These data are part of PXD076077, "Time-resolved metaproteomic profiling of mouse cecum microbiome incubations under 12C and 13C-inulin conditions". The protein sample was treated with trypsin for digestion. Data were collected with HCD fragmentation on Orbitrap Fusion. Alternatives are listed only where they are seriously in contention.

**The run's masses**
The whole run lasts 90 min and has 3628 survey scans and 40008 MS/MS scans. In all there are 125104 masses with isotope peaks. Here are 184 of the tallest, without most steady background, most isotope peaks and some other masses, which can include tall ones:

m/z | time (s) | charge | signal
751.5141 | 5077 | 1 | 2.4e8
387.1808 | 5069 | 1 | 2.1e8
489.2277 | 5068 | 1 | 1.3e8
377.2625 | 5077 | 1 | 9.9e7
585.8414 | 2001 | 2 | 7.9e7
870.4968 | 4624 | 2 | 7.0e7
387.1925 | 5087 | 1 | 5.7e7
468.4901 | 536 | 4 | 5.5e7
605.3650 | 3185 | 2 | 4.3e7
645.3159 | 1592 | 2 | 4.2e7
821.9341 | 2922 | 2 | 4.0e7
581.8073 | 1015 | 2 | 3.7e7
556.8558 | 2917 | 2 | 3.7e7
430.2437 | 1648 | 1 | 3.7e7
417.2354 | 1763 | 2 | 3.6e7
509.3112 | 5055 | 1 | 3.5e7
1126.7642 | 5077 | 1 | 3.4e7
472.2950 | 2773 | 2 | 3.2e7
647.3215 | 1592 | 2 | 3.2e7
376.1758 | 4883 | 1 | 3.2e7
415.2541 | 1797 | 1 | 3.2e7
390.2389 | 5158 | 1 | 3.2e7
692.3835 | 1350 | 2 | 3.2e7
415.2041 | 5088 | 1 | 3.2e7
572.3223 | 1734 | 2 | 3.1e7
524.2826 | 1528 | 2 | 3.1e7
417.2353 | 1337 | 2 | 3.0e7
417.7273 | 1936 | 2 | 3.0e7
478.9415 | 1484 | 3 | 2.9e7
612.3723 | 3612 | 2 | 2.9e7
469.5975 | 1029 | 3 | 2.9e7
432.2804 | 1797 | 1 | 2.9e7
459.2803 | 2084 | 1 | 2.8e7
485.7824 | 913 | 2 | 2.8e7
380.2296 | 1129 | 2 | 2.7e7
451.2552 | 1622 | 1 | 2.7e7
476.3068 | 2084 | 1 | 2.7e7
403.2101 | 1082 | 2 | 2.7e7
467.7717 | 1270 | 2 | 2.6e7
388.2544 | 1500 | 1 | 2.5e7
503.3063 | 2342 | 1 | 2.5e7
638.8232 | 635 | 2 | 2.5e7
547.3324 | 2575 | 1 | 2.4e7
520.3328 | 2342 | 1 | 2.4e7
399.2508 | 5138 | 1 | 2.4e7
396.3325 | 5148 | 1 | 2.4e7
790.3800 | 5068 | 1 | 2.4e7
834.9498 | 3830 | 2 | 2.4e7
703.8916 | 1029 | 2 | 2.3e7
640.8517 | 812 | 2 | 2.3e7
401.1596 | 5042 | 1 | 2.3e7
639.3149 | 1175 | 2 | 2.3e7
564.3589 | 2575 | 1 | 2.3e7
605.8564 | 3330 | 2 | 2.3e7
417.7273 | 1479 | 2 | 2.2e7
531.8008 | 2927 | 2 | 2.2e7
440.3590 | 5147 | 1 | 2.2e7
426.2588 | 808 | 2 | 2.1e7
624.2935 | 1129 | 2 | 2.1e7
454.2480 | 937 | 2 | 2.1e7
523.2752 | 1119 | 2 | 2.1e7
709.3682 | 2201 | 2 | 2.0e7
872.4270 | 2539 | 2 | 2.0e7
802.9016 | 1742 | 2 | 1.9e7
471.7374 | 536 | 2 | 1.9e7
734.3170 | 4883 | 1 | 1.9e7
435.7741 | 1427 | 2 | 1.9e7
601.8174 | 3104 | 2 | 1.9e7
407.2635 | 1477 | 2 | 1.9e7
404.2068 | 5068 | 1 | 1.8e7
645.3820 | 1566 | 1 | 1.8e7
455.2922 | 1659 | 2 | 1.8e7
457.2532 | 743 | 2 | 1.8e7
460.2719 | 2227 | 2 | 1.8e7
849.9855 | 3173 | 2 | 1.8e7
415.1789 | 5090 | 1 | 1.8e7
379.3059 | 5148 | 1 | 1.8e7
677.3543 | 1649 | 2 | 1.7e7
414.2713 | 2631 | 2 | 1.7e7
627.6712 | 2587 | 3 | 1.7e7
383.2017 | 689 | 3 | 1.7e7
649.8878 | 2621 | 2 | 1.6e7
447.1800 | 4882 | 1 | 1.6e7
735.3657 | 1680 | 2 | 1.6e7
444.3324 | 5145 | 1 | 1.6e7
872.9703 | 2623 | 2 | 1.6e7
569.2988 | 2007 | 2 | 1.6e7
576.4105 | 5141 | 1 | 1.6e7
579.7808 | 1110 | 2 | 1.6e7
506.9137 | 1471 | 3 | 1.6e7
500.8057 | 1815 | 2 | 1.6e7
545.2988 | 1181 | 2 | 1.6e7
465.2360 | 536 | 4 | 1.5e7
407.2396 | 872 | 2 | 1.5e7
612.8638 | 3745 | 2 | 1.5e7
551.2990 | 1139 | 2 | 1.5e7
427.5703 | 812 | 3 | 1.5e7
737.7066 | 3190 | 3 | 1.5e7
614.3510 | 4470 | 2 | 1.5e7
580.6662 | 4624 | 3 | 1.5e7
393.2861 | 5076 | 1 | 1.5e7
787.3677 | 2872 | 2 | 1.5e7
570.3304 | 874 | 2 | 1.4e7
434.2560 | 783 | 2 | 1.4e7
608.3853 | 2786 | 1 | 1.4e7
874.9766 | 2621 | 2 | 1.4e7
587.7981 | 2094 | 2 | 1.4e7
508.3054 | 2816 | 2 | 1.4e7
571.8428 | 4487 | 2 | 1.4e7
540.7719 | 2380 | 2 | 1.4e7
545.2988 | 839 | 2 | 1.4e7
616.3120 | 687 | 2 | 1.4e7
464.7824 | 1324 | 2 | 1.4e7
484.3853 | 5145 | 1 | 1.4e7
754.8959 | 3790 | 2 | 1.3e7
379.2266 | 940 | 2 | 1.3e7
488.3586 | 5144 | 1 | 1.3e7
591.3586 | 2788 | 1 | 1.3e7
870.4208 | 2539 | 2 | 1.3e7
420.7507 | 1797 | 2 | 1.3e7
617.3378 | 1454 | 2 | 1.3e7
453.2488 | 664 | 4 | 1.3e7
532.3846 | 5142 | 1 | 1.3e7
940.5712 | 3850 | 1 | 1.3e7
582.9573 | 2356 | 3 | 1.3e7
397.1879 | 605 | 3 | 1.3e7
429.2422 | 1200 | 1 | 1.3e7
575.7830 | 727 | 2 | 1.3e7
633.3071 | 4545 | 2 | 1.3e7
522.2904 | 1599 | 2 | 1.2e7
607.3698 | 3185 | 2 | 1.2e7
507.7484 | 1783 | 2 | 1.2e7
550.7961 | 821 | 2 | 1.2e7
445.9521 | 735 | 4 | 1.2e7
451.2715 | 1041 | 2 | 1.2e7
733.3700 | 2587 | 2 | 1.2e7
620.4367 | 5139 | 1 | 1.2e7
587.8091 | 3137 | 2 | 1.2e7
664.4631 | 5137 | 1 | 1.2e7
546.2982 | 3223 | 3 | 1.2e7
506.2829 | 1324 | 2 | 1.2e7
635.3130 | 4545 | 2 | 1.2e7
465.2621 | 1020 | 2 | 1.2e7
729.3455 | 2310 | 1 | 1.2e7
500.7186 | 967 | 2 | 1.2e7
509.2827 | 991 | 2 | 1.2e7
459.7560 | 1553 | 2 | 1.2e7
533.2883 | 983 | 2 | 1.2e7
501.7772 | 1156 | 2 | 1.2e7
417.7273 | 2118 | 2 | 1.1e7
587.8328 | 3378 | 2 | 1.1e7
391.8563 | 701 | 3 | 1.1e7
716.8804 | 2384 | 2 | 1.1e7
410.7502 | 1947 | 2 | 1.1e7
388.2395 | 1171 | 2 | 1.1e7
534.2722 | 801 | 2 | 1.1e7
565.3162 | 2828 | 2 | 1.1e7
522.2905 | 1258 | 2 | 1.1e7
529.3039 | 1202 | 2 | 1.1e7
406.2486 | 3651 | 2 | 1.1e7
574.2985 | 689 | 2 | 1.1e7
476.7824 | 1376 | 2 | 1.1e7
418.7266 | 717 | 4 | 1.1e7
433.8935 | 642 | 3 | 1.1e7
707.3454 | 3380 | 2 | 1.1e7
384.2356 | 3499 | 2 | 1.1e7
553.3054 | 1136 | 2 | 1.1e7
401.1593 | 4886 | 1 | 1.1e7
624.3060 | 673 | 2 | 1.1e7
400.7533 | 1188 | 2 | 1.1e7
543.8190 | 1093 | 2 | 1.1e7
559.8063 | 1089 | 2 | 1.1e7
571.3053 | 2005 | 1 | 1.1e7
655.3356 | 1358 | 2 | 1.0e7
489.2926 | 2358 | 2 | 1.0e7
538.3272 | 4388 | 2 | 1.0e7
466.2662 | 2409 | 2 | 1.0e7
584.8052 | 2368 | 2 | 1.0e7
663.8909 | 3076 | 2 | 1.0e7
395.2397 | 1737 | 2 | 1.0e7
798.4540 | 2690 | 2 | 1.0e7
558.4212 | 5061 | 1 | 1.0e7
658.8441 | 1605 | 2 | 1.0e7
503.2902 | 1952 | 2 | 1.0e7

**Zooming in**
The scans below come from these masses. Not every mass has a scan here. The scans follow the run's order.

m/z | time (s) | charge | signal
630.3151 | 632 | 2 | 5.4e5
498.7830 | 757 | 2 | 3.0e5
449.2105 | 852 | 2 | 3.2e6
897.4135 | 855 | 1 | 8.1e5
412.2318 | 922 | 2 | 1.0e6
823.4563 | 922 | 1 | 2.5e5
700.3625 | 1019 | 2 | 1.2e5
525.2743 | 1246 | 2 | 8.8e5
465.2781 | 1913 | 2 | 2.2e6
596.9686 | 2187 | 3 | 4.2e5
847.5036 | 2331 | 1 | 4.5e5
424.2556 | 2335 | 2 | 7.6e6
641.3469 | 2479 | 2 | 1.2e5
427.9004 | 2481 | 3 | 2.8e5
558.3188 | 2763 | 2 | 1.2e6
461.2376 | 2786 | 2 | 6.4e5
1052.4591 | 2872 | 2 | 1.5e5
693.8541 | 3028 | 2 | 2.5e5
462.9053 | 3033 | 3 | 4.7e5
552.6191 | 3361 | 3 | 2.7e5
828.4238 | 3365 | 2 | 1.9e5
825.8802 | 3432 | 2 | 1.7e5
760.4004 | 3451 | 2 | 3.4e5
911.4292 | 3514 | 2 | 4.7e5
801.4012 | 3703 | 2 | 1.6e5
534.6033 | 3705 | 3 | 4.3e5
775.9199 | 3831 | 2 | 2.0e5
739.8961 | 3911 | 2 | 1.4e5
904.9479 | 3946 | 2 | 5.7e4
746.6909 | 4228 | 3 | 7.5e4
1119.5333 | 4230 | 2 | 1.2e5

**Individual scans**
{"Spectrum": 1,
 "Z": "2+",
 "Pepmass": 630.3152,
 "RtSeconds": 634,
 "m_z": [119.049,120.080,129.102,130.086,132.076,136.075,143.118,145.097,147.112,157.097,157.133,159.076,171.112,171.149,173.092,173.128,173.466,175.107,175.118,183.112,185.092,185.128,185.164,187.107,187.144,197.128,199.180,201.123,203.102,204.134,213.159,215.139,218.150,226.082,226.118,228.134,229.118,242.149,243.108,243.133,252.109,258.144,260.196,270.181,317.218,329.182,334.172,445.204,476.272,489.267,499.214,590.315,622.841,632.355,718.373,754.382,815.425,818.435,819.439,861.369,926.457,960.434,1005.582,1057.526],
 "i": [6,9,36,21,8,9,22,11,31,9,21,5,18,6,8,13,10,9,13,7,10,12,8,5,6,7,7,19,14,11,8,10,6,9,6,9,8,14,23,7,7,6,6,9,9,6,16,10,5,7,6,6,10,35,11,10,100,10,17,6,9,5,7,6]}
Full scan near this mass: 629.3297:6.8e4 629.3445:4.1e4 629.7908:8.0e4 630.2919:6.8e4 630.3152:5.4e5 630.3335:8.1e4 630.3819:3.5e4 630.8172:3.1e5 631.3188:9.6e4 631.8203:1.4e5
First choice: TTNQPGATGDGLK, 99%
Peak assignments: y1 147.11, y2 260.20, y3 317.22, y5 489.27, y6 590.32, y8 718.37, y9 815.43, y11 1057.53, b2 203.10, b4 445.20, y1-H2O 129.10, y1-NH3 130.09, y10-NH3 926.46, b2-H2O 185.09, a2 175.11, int. PGA 226.12, int. PGATGD 499.21

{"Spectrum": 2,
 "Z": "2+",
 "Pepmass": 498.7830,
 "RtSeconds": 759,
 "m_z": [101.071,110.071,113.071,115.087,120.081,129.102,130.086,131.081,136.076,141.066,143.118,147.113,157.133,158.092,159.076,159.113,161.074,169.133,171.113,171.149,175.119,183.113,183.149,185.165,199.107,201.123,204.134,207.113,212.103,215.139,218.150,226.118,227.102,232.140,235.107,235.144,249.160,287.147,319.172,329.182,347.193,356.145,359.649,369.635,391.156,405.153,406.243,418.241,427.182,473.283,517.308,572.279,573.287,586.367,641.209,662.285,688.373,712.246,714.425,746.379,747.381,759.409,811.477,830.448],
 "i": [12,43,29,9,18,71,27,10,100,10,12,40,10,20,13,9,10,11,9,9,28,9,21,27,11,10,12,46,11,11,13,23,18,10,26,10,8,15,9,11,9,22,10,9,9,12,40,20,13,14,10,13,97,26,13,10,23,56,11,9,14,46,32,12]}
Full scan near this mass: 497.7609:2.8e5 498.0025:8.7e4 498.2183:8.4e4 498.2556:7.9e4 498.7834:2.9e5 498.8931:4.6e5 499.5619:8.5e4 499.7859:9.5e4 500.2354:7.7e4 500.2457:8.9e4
First choice: NAPQIVAQR, 90%
Peak assignments: y1 175.12, y4 473.28, y5 586.37, y6 714.43, y7 811.48, y7²⁺ 406.24, a2 158.09, immonium Q 101.07

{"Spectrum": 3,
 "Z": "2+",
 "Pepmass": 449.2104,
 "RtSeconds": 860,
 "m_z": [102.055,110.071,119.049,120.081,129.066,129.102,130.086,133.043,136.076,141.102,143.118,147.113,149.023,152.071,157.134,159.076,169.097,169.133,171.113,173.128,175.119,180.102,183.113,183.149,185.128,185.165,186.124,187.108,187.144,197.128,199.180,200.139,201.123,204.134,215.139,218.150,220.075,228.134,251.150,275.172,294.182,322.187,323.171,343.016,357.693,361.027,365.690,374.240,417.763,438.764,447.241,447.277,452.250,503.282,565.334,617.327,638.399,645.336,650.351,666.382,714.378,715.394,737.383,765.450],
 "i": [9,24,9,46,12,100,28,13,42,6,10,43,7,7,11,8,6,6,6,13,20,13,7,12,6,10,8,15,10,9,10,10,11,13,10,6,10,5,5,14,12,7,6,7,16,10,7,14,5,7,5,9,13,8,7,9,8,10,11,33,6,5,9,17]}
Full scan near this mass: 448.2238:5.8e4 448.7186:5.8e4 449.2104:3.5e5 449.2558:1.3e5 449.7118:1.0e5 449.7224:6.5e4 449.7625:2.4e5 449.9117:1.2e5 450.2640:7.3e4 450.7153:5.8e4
First choice: C(+57.02)SFEVGAK, 99%
Peak assignments: y1 147.11, y2 218.15, y3 275.17, y4 374.24, y5 503.28, y6 650.35, y7 737.38, y1-H2O 129.10, y1-NH3 130.09, y2-H2O 200.14, y2-NH3 201.12, a1 133.04, a2 220.08, int. VGA 228.13, immonium E 102.06, immonium F 120.08

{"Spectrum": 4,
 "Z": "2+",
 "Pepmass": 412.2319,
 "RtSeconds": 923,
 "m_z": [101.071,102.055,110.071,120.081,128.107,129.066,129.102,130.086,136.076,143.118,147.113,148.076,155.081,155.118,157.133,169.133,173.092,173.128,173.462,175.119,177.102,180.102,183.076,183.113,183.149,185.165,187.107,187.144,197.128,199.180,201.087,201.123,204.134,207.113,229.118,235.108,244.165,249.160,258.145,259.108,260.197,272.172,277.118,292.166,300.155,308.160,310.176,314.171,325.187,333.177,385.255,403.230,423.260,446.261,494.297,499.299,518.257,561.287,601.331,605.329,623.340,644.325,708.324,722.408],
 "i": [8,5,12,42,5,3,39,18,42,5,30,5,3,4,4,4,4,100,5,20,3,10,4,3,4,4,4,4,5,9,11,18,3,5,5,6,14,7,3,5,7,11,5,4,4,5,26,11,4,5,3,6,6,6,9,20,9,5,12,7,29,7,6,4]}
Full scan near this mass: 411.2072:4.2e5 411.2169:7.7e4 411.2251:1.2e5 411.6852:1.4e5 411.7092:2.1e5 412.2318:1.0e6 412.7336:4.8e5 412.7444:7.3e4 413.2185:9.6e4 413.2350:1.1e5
First choice: TVEALYK, 95%
Peak assignments: y1 147.11, y2 310.18, y3 423.26, y4 494.30, y5 623.34, y6 722.41, b2 201.12, y1-H2O 129.10, y1-NH3 130.09, y2-H2O 292.17, y5-H2O 605.33, b2-H2O 183.11, a2 173.13, prec-H2O²⁺ 403.23, int. EA-CO 173.09, int. EA-H2O 183.08, int. EA 201.09, int. VE 229.12, int. VEA 300.16, int. EAL 314.17, immonium E 102.06, immonium Y 136.08

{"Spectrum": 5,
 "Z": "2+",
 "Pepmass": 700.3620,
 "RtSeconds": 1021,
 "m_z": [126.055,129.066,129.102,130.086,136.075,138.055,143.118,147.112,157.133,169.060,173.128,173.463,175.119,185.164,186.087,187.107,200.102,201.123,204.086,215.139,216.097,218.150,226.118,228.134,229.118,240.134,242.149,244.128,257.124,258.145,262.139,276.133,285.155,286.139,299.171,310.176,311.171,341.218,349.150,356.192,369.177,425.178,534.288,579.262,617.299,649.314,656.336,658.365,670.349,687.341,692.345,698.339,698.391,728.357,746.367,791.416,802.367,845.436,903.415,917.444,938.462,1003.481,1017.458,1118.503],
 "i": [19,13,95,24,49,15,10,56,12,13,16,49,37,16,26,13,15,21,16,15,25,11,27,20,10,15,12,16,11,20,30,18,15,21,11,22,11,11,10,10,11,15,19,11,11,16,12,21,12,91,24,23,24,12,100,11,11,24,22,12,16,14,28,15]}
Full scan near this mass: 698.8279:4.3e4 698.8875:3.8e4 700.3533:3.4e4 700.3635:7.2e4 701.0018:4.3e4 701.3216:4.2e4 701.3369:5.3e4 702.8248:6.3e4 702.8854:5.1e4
First choice: unassigned

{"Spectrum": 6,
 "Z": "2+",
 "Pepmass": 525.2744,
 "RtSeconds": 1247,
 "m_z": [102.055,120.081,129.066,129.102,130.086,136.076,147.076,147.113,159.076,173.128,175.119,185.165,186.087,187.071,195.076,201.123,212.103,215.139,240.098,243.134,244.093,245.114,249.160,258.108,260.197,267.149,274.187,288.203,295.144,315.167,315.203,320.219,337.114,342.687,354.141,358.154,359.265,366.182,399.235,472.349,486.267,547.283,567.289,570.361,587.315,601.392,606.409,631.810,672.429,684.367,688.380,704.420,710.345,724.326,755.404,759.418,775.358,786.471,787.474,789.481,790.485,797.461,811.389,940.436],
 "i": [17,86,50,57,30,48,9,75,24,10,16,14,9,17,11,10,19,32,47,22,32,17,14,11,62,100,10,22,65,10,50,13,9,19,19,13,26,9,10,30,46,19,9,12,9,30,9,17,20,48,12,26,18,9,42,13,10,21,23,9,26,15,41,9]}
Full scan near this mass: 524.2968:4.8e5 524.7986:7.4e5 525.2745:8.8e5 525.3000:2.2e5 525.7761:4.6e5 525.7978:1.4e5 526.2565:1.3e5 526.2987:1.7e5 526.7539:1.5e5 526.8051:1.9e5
First choice: FFAPTPNQK, 99%
Peak assignments: y1 147.11, y4 486.27, y5 587.32, y6 684.37, y6²⁺ 342.69, y7 755.40, b2 295.14, b3 366.18, y1-H2O 129.10, y1-NH3 130.09, a2 267.15, immonium F 120.08

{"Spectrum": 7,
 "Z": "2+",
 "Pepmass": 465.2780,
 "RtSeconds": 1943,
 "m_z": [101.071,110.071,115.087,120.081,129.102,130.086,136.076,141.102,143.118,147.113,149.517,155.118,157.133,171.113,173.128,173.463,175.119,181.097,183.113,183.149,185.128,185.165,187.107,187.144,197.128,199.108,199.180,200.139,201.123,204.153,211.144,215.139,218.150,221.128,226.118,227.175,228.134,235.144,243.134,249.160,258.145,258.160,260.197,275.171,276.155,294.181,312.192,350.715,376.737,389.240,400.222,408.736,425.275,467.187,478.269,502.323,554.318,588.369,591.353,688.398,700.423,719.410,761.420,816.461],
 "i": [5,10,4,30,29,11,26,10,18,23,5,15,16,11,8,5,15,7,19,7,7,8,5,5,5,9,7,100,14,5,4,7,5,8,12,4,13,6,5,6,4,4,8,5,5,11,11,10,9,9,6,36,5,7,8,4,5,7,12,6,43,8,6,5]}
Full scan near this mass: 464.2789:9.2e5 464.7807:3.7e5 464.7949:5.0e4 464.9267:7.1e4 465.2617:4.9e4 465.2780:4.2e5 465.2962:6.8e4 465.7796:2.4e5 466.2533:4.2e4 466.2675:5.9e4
First choice: LPQILM(+15.99)AK, 99%
Peak assignments: y1 147.11, y2 218.15, y4 478.27, y5 591.35, y6 719.41, y7 816.46, y7²⁺ 408.74, b2 211.14, y1-H2O 129.10, y1-NH3 130.09, y2-H2O 200.14, y2-NH3 201.12, y7-CH4SO²⁺ 376.74, y7-NH3²⁺ 400.22, a2 183.15, immonium Q 101.07

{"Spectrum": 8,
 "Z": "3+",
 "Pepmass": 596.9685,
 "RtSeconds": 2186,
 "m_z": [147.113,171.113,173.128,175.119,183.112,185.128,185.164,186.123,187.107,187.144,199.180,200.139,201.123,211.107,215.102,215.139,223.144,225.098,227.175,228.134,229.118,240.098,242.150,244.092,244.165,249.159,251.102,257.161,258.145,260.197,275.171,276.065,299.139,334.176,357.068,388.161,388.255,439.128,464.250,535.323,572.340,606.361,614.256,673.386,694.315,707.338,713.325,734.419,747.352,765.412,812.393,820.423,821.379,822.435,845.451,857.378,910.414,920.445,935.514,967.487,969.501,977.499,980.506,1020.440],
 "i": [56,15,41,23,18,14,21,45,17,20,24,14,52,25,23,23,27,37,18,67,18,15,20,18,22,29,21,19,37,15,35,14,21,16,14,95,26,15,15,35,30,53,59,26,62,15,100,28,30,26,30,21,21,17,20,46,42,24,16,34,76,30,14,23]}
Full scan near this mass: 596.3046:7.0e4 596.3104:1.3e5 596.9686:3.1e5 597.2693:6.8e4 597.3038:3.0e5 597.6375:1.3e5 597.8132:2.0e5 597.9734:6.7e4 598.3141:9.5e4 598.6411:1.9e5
First choice: SHYPEVVDQQAFIQK, 99%
Peak assignments: y1 147.11, y2 275.17, y3 388.26, y4 535.32, y5 606.36, y6 734.42, y8 977.50, b2 225.10, b3 388.16, b5 614.26, b6 713.33, b7 812.39, y2-H2O 257.16, y2-NH3 258.15, y7-NH3 845.45

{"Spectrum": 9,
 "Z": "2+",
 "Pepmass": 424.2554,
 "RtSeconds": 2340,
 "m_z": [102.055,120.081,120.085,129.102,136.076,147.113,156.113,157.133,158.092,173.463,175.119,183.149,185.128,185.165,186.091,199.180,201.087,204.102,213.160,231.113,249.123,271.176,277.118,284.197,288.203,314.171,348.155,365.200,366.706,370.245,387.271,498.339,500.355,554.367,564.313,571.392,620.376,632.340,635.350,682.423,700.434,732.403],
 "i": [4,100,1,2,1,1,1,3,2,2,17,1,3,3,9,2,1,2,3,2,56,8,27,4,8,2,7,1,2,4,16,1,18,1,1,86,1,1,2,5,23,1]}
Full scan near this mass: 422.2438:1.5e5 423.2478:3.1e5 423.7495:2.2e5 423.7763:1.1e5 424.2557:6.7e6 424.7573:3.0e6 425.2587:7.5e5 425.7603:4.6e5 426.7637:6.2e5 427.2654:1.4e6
First choice: FEALVLR, 99%
Peak assignments: y1 175.12, y2 288.20, y3 387.27, y4 500.36, y5 571.39, y6 700.43, b2 277.12, b3 348.16, y1-NH3 158.09, y2-NH3 271.18, y3-NH3 370.25, y5-NH3 554.37, y6-H2O 682.42, a2 249.12, int. AL-CO 157.13, int. AL 185.13, int. LV-CO 185.17, int. EA 201.09, int. LV 213.16, int. ALV 284.20, int. EAL 314.17, immonium E 102.06, immonium F 120.08

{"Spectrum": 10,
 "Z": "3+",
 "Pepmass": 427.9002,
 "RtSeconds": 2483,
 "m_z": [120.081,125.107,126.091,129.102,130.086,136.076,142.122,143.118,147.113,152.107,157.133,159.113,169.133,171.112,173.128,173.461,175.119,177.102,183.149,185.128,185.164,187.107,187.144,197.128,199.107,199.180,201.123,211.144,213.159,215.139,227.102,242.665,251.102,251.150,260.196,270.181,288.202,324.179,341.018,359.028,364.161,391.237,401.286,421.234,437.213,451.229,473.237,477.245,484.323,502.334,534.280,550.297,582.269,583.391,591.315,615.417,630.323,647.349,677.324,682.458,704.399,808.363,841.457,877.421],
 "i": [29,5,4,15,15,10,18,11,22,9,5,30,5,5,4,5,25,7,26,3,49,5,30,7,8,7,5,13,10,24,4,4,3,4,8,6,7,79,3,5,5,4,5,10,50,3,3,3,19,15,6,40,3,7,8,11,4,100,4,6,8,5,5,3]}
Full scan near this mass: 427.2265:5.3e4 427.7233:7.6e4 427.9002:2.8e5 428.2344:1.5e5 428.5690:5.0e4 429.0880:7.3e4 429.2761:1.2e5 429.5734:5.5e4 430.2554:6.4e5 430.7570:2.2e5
First choice: LTPEHLAEMIK, 99%
Peak assignments: y1 147.11, y2 260.20, y3 391.24, y5 591.32, y6 704.40, y7 841.46, y7²⁺ 421.23, y9²⁺ 534.28, b2 215.14, y1-H2O 129.10, y1-NH3 130.09, y8-NH3²⁺ 477.25, b2-H2O 197.13, a2 187.14

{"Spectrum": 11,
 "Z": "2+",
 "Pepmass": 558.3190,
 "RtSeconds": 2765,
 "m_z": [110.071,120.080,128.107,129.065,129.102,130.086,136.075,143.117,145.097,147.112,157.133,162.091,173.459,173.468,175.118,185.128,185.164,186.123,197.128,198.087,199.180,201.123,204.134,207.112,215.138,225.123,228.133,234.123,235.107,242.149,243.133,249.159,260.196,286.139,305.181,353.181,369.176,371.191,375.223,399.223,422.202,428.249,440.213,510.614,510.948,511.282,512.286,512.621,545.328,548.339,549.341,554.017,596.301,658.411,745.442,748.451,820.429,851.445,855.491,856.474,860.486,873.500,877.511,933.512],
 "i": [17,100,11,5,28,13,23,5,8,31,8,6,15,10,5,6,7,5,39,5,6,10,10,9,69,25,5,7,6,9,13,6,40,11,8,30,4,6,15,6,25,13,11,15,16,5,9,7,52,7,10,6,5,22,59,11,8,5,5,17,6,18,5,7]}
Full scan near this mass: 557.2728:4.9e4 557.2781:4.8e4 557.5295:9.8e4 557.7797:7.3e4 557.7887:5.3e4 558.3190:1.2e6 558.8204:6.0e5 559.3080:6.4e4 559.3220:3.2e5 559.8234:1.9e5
First choice: ELQSLGLDIK, 80%; or ELQSIGLDIK, 15%
Peak assignments, assuming the first: y1 147.11, y2 260.20, y3 375.22, y5 545.33, y6 658.41, y7 745.44, y8 873.50, b2 243.13, b3 371.19, y1-H2O 129.10, y1-NH3 130.09, y8-H2O 855.49, y8-NH3 856.47, y8-H2O²⁺ 428.25, b2-H2O 225.12, b3-H2O 353.18, b4-H2O 440.21, a2 215.14, int. SL 201.12, int. LQ 242.15, int. GLD 286.14, int. LGLD 399.22

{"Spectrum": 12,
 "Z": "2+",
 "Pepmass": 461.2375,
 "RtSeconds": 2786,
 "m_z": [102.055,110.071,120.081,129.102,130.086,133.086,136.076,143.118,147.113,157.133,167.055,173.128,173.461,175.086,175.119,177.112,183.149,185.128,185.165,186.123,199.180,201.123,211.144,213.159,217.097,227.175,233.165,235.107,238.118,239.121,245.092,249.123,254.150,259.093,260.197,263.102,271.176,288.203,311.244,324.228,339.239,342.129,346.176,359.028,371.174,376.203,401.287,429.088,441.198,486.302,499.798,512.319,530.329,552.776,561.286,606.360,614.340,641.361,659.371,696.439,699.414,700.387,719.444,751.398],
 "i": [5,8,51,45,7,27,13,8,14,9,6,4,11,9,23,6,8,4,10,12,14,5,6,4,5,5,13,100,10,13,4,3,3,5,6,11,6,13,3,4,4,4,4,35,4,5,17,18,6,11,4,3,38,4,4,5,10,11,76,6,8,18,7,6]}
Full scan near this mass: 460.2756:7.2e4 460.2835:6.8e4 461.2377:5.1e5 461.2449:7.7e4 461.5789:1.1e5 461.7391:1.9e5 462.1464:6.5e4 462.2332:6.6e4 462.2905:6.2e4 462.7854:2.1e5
First choice: DFEEILR, 90%
Peak assignments: y1 175.12, y2 288.20, y3 401.29, y4 530.33, y5 659.37, b2 263.10, y2-NH3 271.18, y4-H2O 512.32, y5-H2O 641.36, b2-H2O 245.09, a2 235.11, int. IL-CO 199.18, int. IL 227.18, int. EE 259.09, immonium E 102.06, immonium F 120.08

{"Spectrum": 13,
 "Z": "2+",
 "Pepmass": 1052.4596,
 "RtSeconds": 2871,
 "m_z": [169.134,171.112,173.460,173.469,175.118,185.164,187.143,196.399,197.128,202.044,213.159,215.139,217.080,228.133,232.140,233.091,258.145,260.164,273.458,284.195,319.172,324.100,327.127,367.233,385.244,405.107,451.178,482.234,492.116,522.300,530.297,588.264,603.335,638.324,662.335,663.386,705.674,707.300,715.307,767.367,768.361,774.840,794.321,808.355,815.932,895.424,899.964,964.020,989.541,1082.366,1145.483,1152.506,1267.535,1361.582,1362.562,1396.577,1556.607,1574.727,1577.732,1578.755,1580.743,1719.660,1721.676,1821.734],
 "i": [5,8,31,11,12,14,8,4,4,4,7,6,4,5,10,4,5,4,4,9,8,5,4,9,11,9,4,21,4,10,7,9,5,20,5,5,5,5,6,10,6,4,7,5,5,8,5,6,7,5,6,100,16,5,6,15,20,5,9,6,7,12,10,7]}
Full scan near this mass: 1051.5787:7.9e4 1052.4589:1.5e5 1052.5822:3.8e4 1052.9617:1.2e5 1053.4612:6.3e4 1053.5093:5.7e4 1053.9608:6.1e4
First choice: GILTYC(+57.02)EDPC(+57.02)GAEGVYSGR, 99%
Peak assignments: y1 175.12, y2 232.14, y3 319.17, y4 482.23, y6 638.32, y7 767.37, y9 895.42, y11 1152.51, y12 1267.54, y13 1396.58, y14 1556.61, y15 1719.66, b2 171.11, b3 284.20, b4 385.24, b4-H2O 367.23, b5-H2O 530.30, int. LT-CO 187.14, int. LT-H2O 197.13, int. LT 215.14, int. YC(+57.02) 324.10, int. C(+57.02)ED 405.11

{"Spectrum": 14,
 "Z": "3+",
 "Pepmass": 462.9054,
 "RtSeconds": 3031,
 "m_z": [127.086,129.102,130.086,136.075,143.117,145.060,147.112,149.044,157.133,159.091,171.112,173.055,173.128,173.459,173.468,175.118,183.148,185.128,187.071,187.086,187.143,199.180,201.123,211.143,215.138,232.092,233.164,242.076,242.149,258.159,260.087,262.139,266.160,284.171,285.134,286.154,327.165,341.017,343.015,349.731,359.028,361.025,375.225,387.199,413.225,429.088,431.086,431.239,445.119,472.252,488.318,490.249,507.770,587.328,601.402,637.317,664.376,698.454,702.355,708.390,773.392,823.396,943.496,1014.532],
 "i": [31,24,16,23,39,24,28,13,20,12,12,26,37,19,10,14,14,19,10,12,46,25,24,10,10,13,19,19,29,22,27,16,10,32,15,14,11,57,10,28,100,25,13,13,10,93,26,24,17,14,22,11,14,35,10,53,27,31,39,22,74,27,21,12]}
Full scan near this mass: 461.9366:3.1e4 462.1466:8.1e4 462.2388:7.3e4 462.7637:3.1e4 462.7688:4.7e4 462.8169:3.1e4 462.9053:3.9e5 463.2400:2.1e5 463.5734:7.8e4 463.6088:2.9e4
First choice: DGSIAGIADGVFHK, 99%
Peak assignments: y1 147.11, y2 284.17, y3 431.24, y5 587.33, y6 702.36, y7 773.39, y7²⁺ 387.20, y9 943.50, y9²⁺ 472.25, y10 1014.53, y10²⁺ 507.77, b2 173.06, b3 260.09, y1-H2O 129.10, y1-NH3 130.09, y2-H2O 266.16, y3-H2O 413.23, b3-H2O 242.08, a2 145.06, a3 232.09, int. IAG 242.15

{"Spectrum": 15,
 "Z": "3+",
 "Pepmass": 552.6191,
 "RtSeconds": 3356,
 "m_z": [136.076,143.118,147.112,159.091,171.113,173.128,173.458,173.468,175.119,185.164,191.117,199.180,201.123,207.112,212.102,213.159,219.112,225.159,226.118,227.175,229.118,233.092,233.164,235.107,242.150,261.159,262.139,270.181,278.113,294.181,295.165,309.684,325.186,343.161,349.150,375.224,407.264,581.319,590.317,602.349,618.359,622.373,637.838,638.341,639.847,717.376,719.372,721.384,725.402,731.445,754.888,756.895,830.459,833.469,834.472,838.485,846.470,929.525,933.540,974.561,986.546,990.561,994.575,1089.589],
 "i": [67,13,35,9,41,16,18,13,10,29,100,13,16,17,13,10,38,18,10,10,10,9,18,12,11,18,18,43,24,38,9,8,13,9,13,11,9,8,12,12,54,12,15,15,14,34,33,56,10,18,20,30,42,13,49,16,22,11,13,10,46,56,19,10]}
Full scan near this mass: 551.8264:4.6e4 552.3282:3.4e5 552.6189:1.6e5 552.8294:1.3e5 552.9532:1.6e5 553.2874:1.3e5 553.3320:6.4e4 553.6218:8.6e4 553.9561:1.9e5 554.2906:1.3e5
First choice: FAYNADKDLPNLFK, 99%
Peak assignments: y1 147.11, y2 294.18, y3 407.26, y4²⁺ 261.16, y5 618.36, y5²⁺ 309.68, y6 731.45, y7 846.47, y8 974.56, y9 1089.59, y11²⁺ 637.84, y12²⁺ 719.37, y13²⁺ 754.89, b2 219.11, a2 191.12, int. LPN 325.19, int. AYN 349.15, immonium Y 136.08, y11²⁺+i 638.34

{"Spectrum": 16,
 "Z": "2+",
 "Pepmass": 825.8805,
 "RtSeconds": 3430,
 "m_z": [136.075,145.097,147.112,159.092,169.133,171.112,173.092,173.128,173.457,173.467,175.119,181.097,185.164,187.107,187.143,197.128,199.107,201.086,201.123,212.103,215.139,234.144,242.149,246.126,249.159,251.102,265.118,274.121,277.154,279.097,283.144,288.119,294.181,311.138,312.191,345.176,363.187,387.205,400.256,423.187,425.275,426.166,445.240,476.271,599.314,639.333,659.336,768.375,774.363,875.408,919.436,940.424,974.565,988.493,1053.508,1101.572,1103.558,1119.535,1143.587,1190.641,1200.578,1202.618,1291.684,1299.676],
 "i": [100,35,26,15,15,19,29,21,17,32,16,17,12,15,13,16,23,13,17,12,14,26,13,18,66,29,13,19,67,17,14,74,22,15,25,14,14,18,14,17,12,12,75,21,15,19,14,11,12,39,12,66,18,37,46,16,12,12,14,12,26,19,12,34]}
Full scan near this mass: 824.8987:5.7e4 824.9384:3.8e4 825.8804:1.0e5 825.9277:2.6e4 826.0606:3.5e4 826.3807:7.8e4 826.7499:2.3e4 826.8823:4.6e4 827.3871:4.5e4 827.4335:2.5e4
First choice: TADYFIGDEYLESK, 99%
Peak assignments: y1 147.11, y2 234.14, y3 363.19, y4 476.27, y5 639.33, y6 768.38, y8 940.42, y9 1053.51, y10 1200.58, b2 173.09, b3 288.12, y3-H2O 345.18, a2 145.10, int. DYF 426.17, immonium Y 136.08

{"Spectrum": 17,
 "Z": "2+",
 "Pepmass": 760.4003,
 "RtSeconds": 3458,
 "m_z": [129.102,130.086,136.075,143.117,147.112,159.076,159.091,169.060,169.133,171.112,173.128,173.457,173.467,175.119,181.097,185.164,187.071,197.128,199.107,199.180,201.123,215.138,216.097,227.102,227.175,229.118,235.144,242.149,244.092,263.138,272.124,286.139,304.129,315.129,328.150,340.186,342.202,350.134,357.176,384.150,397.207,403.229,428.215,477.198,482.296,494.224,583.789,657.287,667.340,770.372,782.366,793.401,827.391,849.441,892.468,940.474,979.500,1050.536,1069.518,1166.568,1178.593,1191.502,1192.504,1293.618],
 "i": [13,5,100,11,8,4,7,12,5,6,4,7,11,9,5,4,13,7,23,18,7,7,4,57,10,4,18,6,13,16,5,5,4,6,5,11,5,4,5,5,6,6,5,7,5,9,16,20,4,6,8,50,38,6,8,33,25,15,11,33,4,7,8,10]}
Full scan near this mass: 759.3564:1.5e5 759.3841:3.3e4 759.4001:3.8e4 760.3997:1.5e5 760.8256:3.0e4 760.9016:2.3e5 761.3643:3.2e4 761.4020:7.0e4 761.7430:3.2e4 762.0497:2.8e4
First choice: LLDQASVPC(+57.02)FTIR, 99%
Peak assignments: y1 175.12, y6 793.40, y6²⁺ 397.21, y7 892.47, y8 979.50, y9 1050.54, y10 1178.59, y11 1293.62, b2 227.18, b3 342.20, a2 199.18

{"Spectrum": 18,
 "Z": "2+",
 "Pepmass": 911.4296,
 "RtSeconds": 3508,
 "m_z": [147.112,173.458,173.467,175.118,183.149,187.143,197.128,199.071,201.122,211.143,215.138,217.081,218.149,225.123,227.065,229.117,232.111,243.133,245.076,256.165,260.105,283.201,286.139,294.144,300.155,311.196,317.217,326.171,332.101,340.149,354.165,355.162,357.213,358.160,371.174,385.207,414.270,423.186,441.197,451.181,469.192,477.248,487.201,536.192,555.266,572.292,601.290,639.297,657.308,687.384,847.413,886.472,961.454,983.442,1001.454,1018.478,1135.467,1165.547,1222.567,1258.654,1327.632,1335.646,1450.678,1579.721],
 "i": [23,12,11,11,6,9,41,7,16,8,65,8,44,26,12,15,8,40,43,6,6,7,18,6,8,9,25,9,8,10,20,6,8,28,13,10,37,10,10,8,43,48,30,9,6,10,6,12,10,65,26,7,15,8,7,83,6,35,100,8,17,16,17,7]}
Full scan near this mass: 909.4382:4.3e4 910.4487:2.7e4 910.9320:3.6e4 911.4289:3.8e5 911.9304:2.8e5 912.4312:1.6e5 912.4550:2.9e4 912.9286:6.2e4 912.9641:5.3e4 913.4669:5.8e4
First choice: LEEDLGEIM(+15.99)ANATNSAK, 45%; or LEELDGEIM(+15.99)ANATNSAK, 25%; or something unlisted, 30%
Peak assignments, assuming the first: y1 147.11, y2 218.15, y11 1165.55, y12 1222.57, y13 1335.65, y14 1450.68, y15 1579.72, b2 243.13, b4 487.20, b6 657.31, y2-NH3 201.12, b2-H2O 225.12, b3-H2O 354.17, b4-H2O 469.19, b6-H2O 639.30, a2 215.14, int. ED-CO 217.08, int. ED-H2O 227.07, int. DL 229.12, int. ED 245.08, int. DLG 286.14, int. LGE 300.16, int. EDL-H2O 340.15, int. EDL 358.16

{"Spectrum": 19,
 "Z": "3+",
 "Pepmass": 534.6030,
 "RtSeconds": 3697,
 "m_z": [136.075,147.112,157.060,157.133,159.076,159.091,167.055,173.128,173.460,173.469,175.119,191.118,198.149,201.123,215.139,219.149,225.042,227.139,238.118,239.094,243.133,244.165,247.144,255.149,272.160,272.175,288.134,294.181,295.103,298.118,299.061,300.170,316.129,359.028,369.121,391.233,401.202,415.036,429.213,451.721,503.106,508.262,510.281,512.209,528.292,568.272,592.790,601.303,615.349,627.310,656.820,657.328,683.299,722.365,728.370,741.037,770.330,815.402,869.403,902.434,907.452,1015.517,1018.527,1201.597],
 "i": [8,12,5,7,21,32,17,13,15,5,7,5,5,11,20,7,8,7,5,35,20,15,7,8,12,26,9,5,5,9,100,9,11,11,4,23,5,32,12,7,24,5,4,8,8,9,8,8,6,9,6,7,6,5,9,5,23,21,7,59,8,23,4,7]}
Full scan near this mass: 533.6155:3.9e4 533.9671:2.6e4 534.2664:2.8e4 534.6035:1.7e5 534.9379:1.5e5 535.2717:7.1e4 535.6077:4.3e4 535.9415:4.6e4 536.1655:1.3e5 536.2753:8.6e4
First choice: SALEWLSSAEHPFK, 99%
Peak assignments: y1 147.11, y2 294.18, y3 391.23, y4 528.29, y5 657.33, y6 728.37, y7 815.40, y8 902.43, y8²⁺ 451.72, y9 1015.52, y9²⁺ 508.26, y10 1201.60, y10²⁺ 601.30, y12²⁺ 722.37, b2 159.08, b3 272.16, b4 401.20, y4-H2O 510.28, y10-NH3²⁺ 592.79, y11-H2O²⁺ 656.82, a3 244.17, int. LEW 429.21, immonium W 159.09

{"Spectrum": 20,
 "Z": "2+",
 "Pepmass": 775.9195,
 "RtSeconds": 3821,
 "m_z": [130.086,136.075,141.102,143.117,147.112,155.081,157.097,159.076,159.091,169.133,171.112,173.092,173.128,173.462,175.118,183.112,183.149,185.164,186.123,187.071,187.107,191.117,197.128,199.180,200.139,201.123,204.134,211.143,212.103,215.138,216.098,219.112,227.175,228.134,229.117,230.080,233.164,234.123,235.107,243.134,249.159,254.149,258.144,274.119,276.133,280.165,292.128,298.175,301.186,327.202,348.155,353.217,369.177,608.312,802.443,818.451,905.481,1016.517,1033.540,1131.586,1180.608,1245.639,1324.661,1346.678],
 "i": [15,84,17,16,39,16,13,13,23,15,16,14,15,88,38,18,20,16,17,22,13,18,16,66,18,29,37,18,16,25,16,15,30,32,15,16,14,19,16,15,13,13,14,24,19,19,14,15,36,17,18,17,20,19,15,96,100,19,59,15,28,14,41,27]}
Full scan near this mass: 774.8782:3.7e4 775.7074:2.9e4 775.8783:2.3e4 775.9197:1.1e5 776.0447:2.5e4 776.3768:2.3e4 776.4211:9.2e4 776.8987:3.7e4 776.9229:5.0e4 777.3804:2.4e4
First choice: LLGSFQSPITNFAR, 99%
Peak assignments: y1 175.12, y5 608.31, y7 818.45, y8 905.48, y9 1033.54, y10 1180.61, y12 1324.66, b2 227.18, y9-NH3 1016.52, b4-H2O 353.22, a2 199.18, int. LGS 258.14, int. GSF-H2O 274.12, int. SPI-H2O 280.17, int. GSF 292.13, int. SPI 298.18

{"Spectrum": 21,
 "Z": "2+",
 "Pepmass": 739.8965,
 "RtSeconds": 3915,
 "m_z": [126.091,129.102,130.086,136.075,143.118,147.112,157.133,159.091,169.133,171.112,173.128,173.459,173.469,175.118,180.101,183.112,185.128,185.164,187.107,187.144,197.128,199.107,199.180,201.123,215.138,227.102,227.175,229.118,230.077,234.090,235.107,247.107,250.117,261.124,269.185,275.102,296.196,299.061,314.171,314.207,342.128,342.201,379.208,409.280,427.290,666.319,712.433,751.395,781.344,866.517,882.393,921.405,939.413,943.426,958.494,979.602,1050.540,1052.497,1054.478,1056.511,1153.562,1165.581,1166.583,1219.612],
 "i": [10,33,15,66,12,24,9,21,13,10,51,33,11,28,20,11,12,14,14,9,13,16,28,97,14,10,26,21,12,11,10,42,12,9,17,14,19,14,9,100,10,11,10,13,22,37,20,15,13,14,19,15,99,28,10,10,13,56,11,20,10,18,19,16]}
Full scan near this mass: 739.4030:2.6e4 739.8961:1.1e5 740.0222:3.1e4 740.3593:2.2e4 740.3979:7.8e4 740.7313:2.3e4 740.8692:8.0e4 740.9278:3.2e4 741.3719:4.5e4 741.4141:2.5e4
First choice: SLLLLGTDTGEFGR, 50%; or SILLLGTDTGEFGR, 50%
Peak assignments, assuming the first: y1 175.12, y3 379.21, y6 666.32, y7 781.34, y8 882.39, y9 939.41, y10 1052.50, y11 1165.58, b2 201.12, b3 314.21, b4 427.29, y9-H2O 921.41, b2-H2O 183.11, b3-H2O 296.20, b4-H2O 409.28, a2 173.13, int. LG-CO 143.12, int. LG 171.11, int. LL-CO 199.18, int. LL 227.18, y11+i 1166.58

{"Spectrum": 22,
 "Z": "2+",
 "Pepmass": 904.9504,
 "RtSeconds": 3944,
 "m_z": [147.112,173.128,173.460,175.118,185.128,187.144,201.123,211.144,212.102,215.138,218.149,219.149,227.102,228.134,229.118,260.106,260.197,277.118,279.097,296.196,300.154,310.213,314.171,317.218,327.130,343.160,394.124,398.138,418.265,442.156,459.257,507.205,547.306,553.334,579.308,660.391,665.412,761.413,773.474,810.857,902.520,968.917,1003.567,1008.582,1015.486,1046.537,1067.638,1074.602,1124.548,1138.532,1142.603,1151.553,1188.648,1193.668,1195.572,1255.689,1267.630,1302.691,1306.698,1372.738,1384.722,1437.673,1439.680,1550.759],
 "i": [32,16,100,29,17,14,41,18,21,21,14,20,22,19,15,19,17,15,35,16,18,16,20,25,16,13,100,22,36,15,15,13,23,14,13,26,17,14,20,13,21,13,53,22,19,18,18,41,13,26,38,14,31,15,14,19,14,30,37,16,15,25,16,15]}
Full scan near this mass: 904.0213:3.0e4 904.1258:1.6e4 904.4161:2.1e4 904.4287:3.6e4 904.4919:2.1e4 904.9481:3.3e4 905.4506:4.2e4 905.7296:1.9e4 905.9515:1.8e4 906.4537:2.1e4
First choice: YDDLNNATEILETGIK, 99%
Peak assignments: y1 147.11, y2 260.20, y3 317.22, y4 418.27, y5 547.31, y6 660.39, y7 773.47, y8 902.52, y9 1003.57, y10 1074.60, y11 1188.65, y12 1302.69, b2 279.10, b3 394.12, b4 507.21, int. DLN 343.16

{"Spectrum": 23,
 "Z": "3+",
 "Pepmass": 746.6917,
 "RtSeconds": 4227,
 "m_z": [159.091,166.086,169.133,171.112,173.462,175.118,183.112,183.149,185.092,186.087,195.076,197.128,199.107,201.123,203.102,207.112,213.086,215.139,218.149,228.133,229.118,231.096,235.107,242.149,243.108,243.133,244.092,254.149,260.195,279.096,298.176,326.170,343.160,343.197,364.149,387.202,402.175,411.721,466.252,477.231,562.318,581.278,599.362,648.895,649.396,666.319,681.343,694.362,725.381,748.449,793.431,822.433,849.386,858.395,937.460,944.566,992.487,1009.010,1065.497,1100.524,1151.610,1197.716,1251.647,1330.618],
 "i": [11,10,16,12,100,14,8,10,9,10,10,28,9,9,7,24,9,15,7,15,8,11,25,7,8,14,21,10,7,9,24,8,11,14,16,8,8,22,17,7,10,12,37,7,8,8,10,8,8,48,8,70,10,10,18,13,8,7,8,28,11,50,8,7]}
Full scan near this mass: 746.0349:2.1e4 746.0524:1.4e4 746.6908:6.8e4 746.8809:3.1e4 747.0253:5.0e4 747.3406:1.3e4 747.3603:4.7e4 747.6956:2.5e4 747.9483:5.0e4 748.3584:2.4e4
First choice: INGFTFVETEYDPYTNTVK, 90%
Peak assignments: y5 562.32, y6 725.38, y7 822.43, y7²⁺ 411.72, y8 937.46, y9 1100.52, y11 1330.62, b2 228.13

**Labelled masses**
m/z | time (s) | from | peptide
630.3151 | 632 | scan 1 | TTNQPGATGDGLK
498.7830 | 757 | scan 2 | NAPQIVAQR
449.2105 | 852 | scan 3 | C(+57.02)SFEVGAK
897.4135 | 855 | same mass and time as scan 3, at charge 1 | C(+57.02)SFEVGAK
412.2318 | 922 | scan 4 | TVEALYK
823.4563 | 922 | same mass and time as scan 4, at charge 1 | TVEALYK
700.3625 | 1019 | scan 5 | no label
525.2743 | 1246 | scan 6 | FFAPTPNQK
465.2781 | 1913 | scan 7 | LPQILM(+15.99)AK
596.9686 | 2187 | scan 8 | SHYPEVVDQQAFIQK
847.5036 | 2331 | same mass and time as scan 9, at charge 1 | FEALVLR
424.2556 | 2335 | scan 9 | FEALVLR
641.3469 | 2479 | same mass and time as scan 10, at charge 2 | LTPEHLAEMIK
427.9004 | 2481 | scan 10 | LTPEHLAEMIK
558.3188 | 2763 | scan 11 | ELQSLGLDIK (I or L uncertain)
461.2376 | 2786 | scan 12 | DFEEILR
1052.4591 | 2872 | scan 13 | GILTYC(+57.02)EDPC(+57.02)GAEGVYSGR
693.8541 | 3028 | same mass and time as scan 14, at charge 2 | DGSIAGIADGVFHK
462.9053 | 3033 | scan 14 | DGSIAGIADGVFHK
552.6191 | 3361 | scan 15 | FAYNADKDLPNLFK
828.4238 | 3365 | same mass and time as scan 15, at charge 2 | FAYNADKDLPNLFK
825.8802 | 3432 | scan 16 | TADYFIGDEYLESK
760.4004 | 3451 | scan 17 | LLDQASVPC(+57.02)FTIR
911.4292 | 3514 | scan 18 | LEEDLGEIM(+15.99)ANATNSAK (only a guess)
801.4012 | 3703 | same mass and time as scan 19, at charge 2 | SALEWLSSAEHPFK
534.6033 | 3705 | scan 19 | SALEWLSSAEHPFK
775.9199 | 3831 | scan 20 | LLGSFQSPITNFAR
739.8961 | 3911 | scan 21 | SLLLLGTDTGEFGR (I or L uncertain)
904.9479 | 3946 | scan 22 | YDDLNNATEILETGIK
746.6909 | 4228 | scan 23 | INGFTFVETEYDPYTNTVK
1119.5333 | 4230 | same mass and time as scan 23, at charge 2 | INGFTFVETEYDPYTNTVK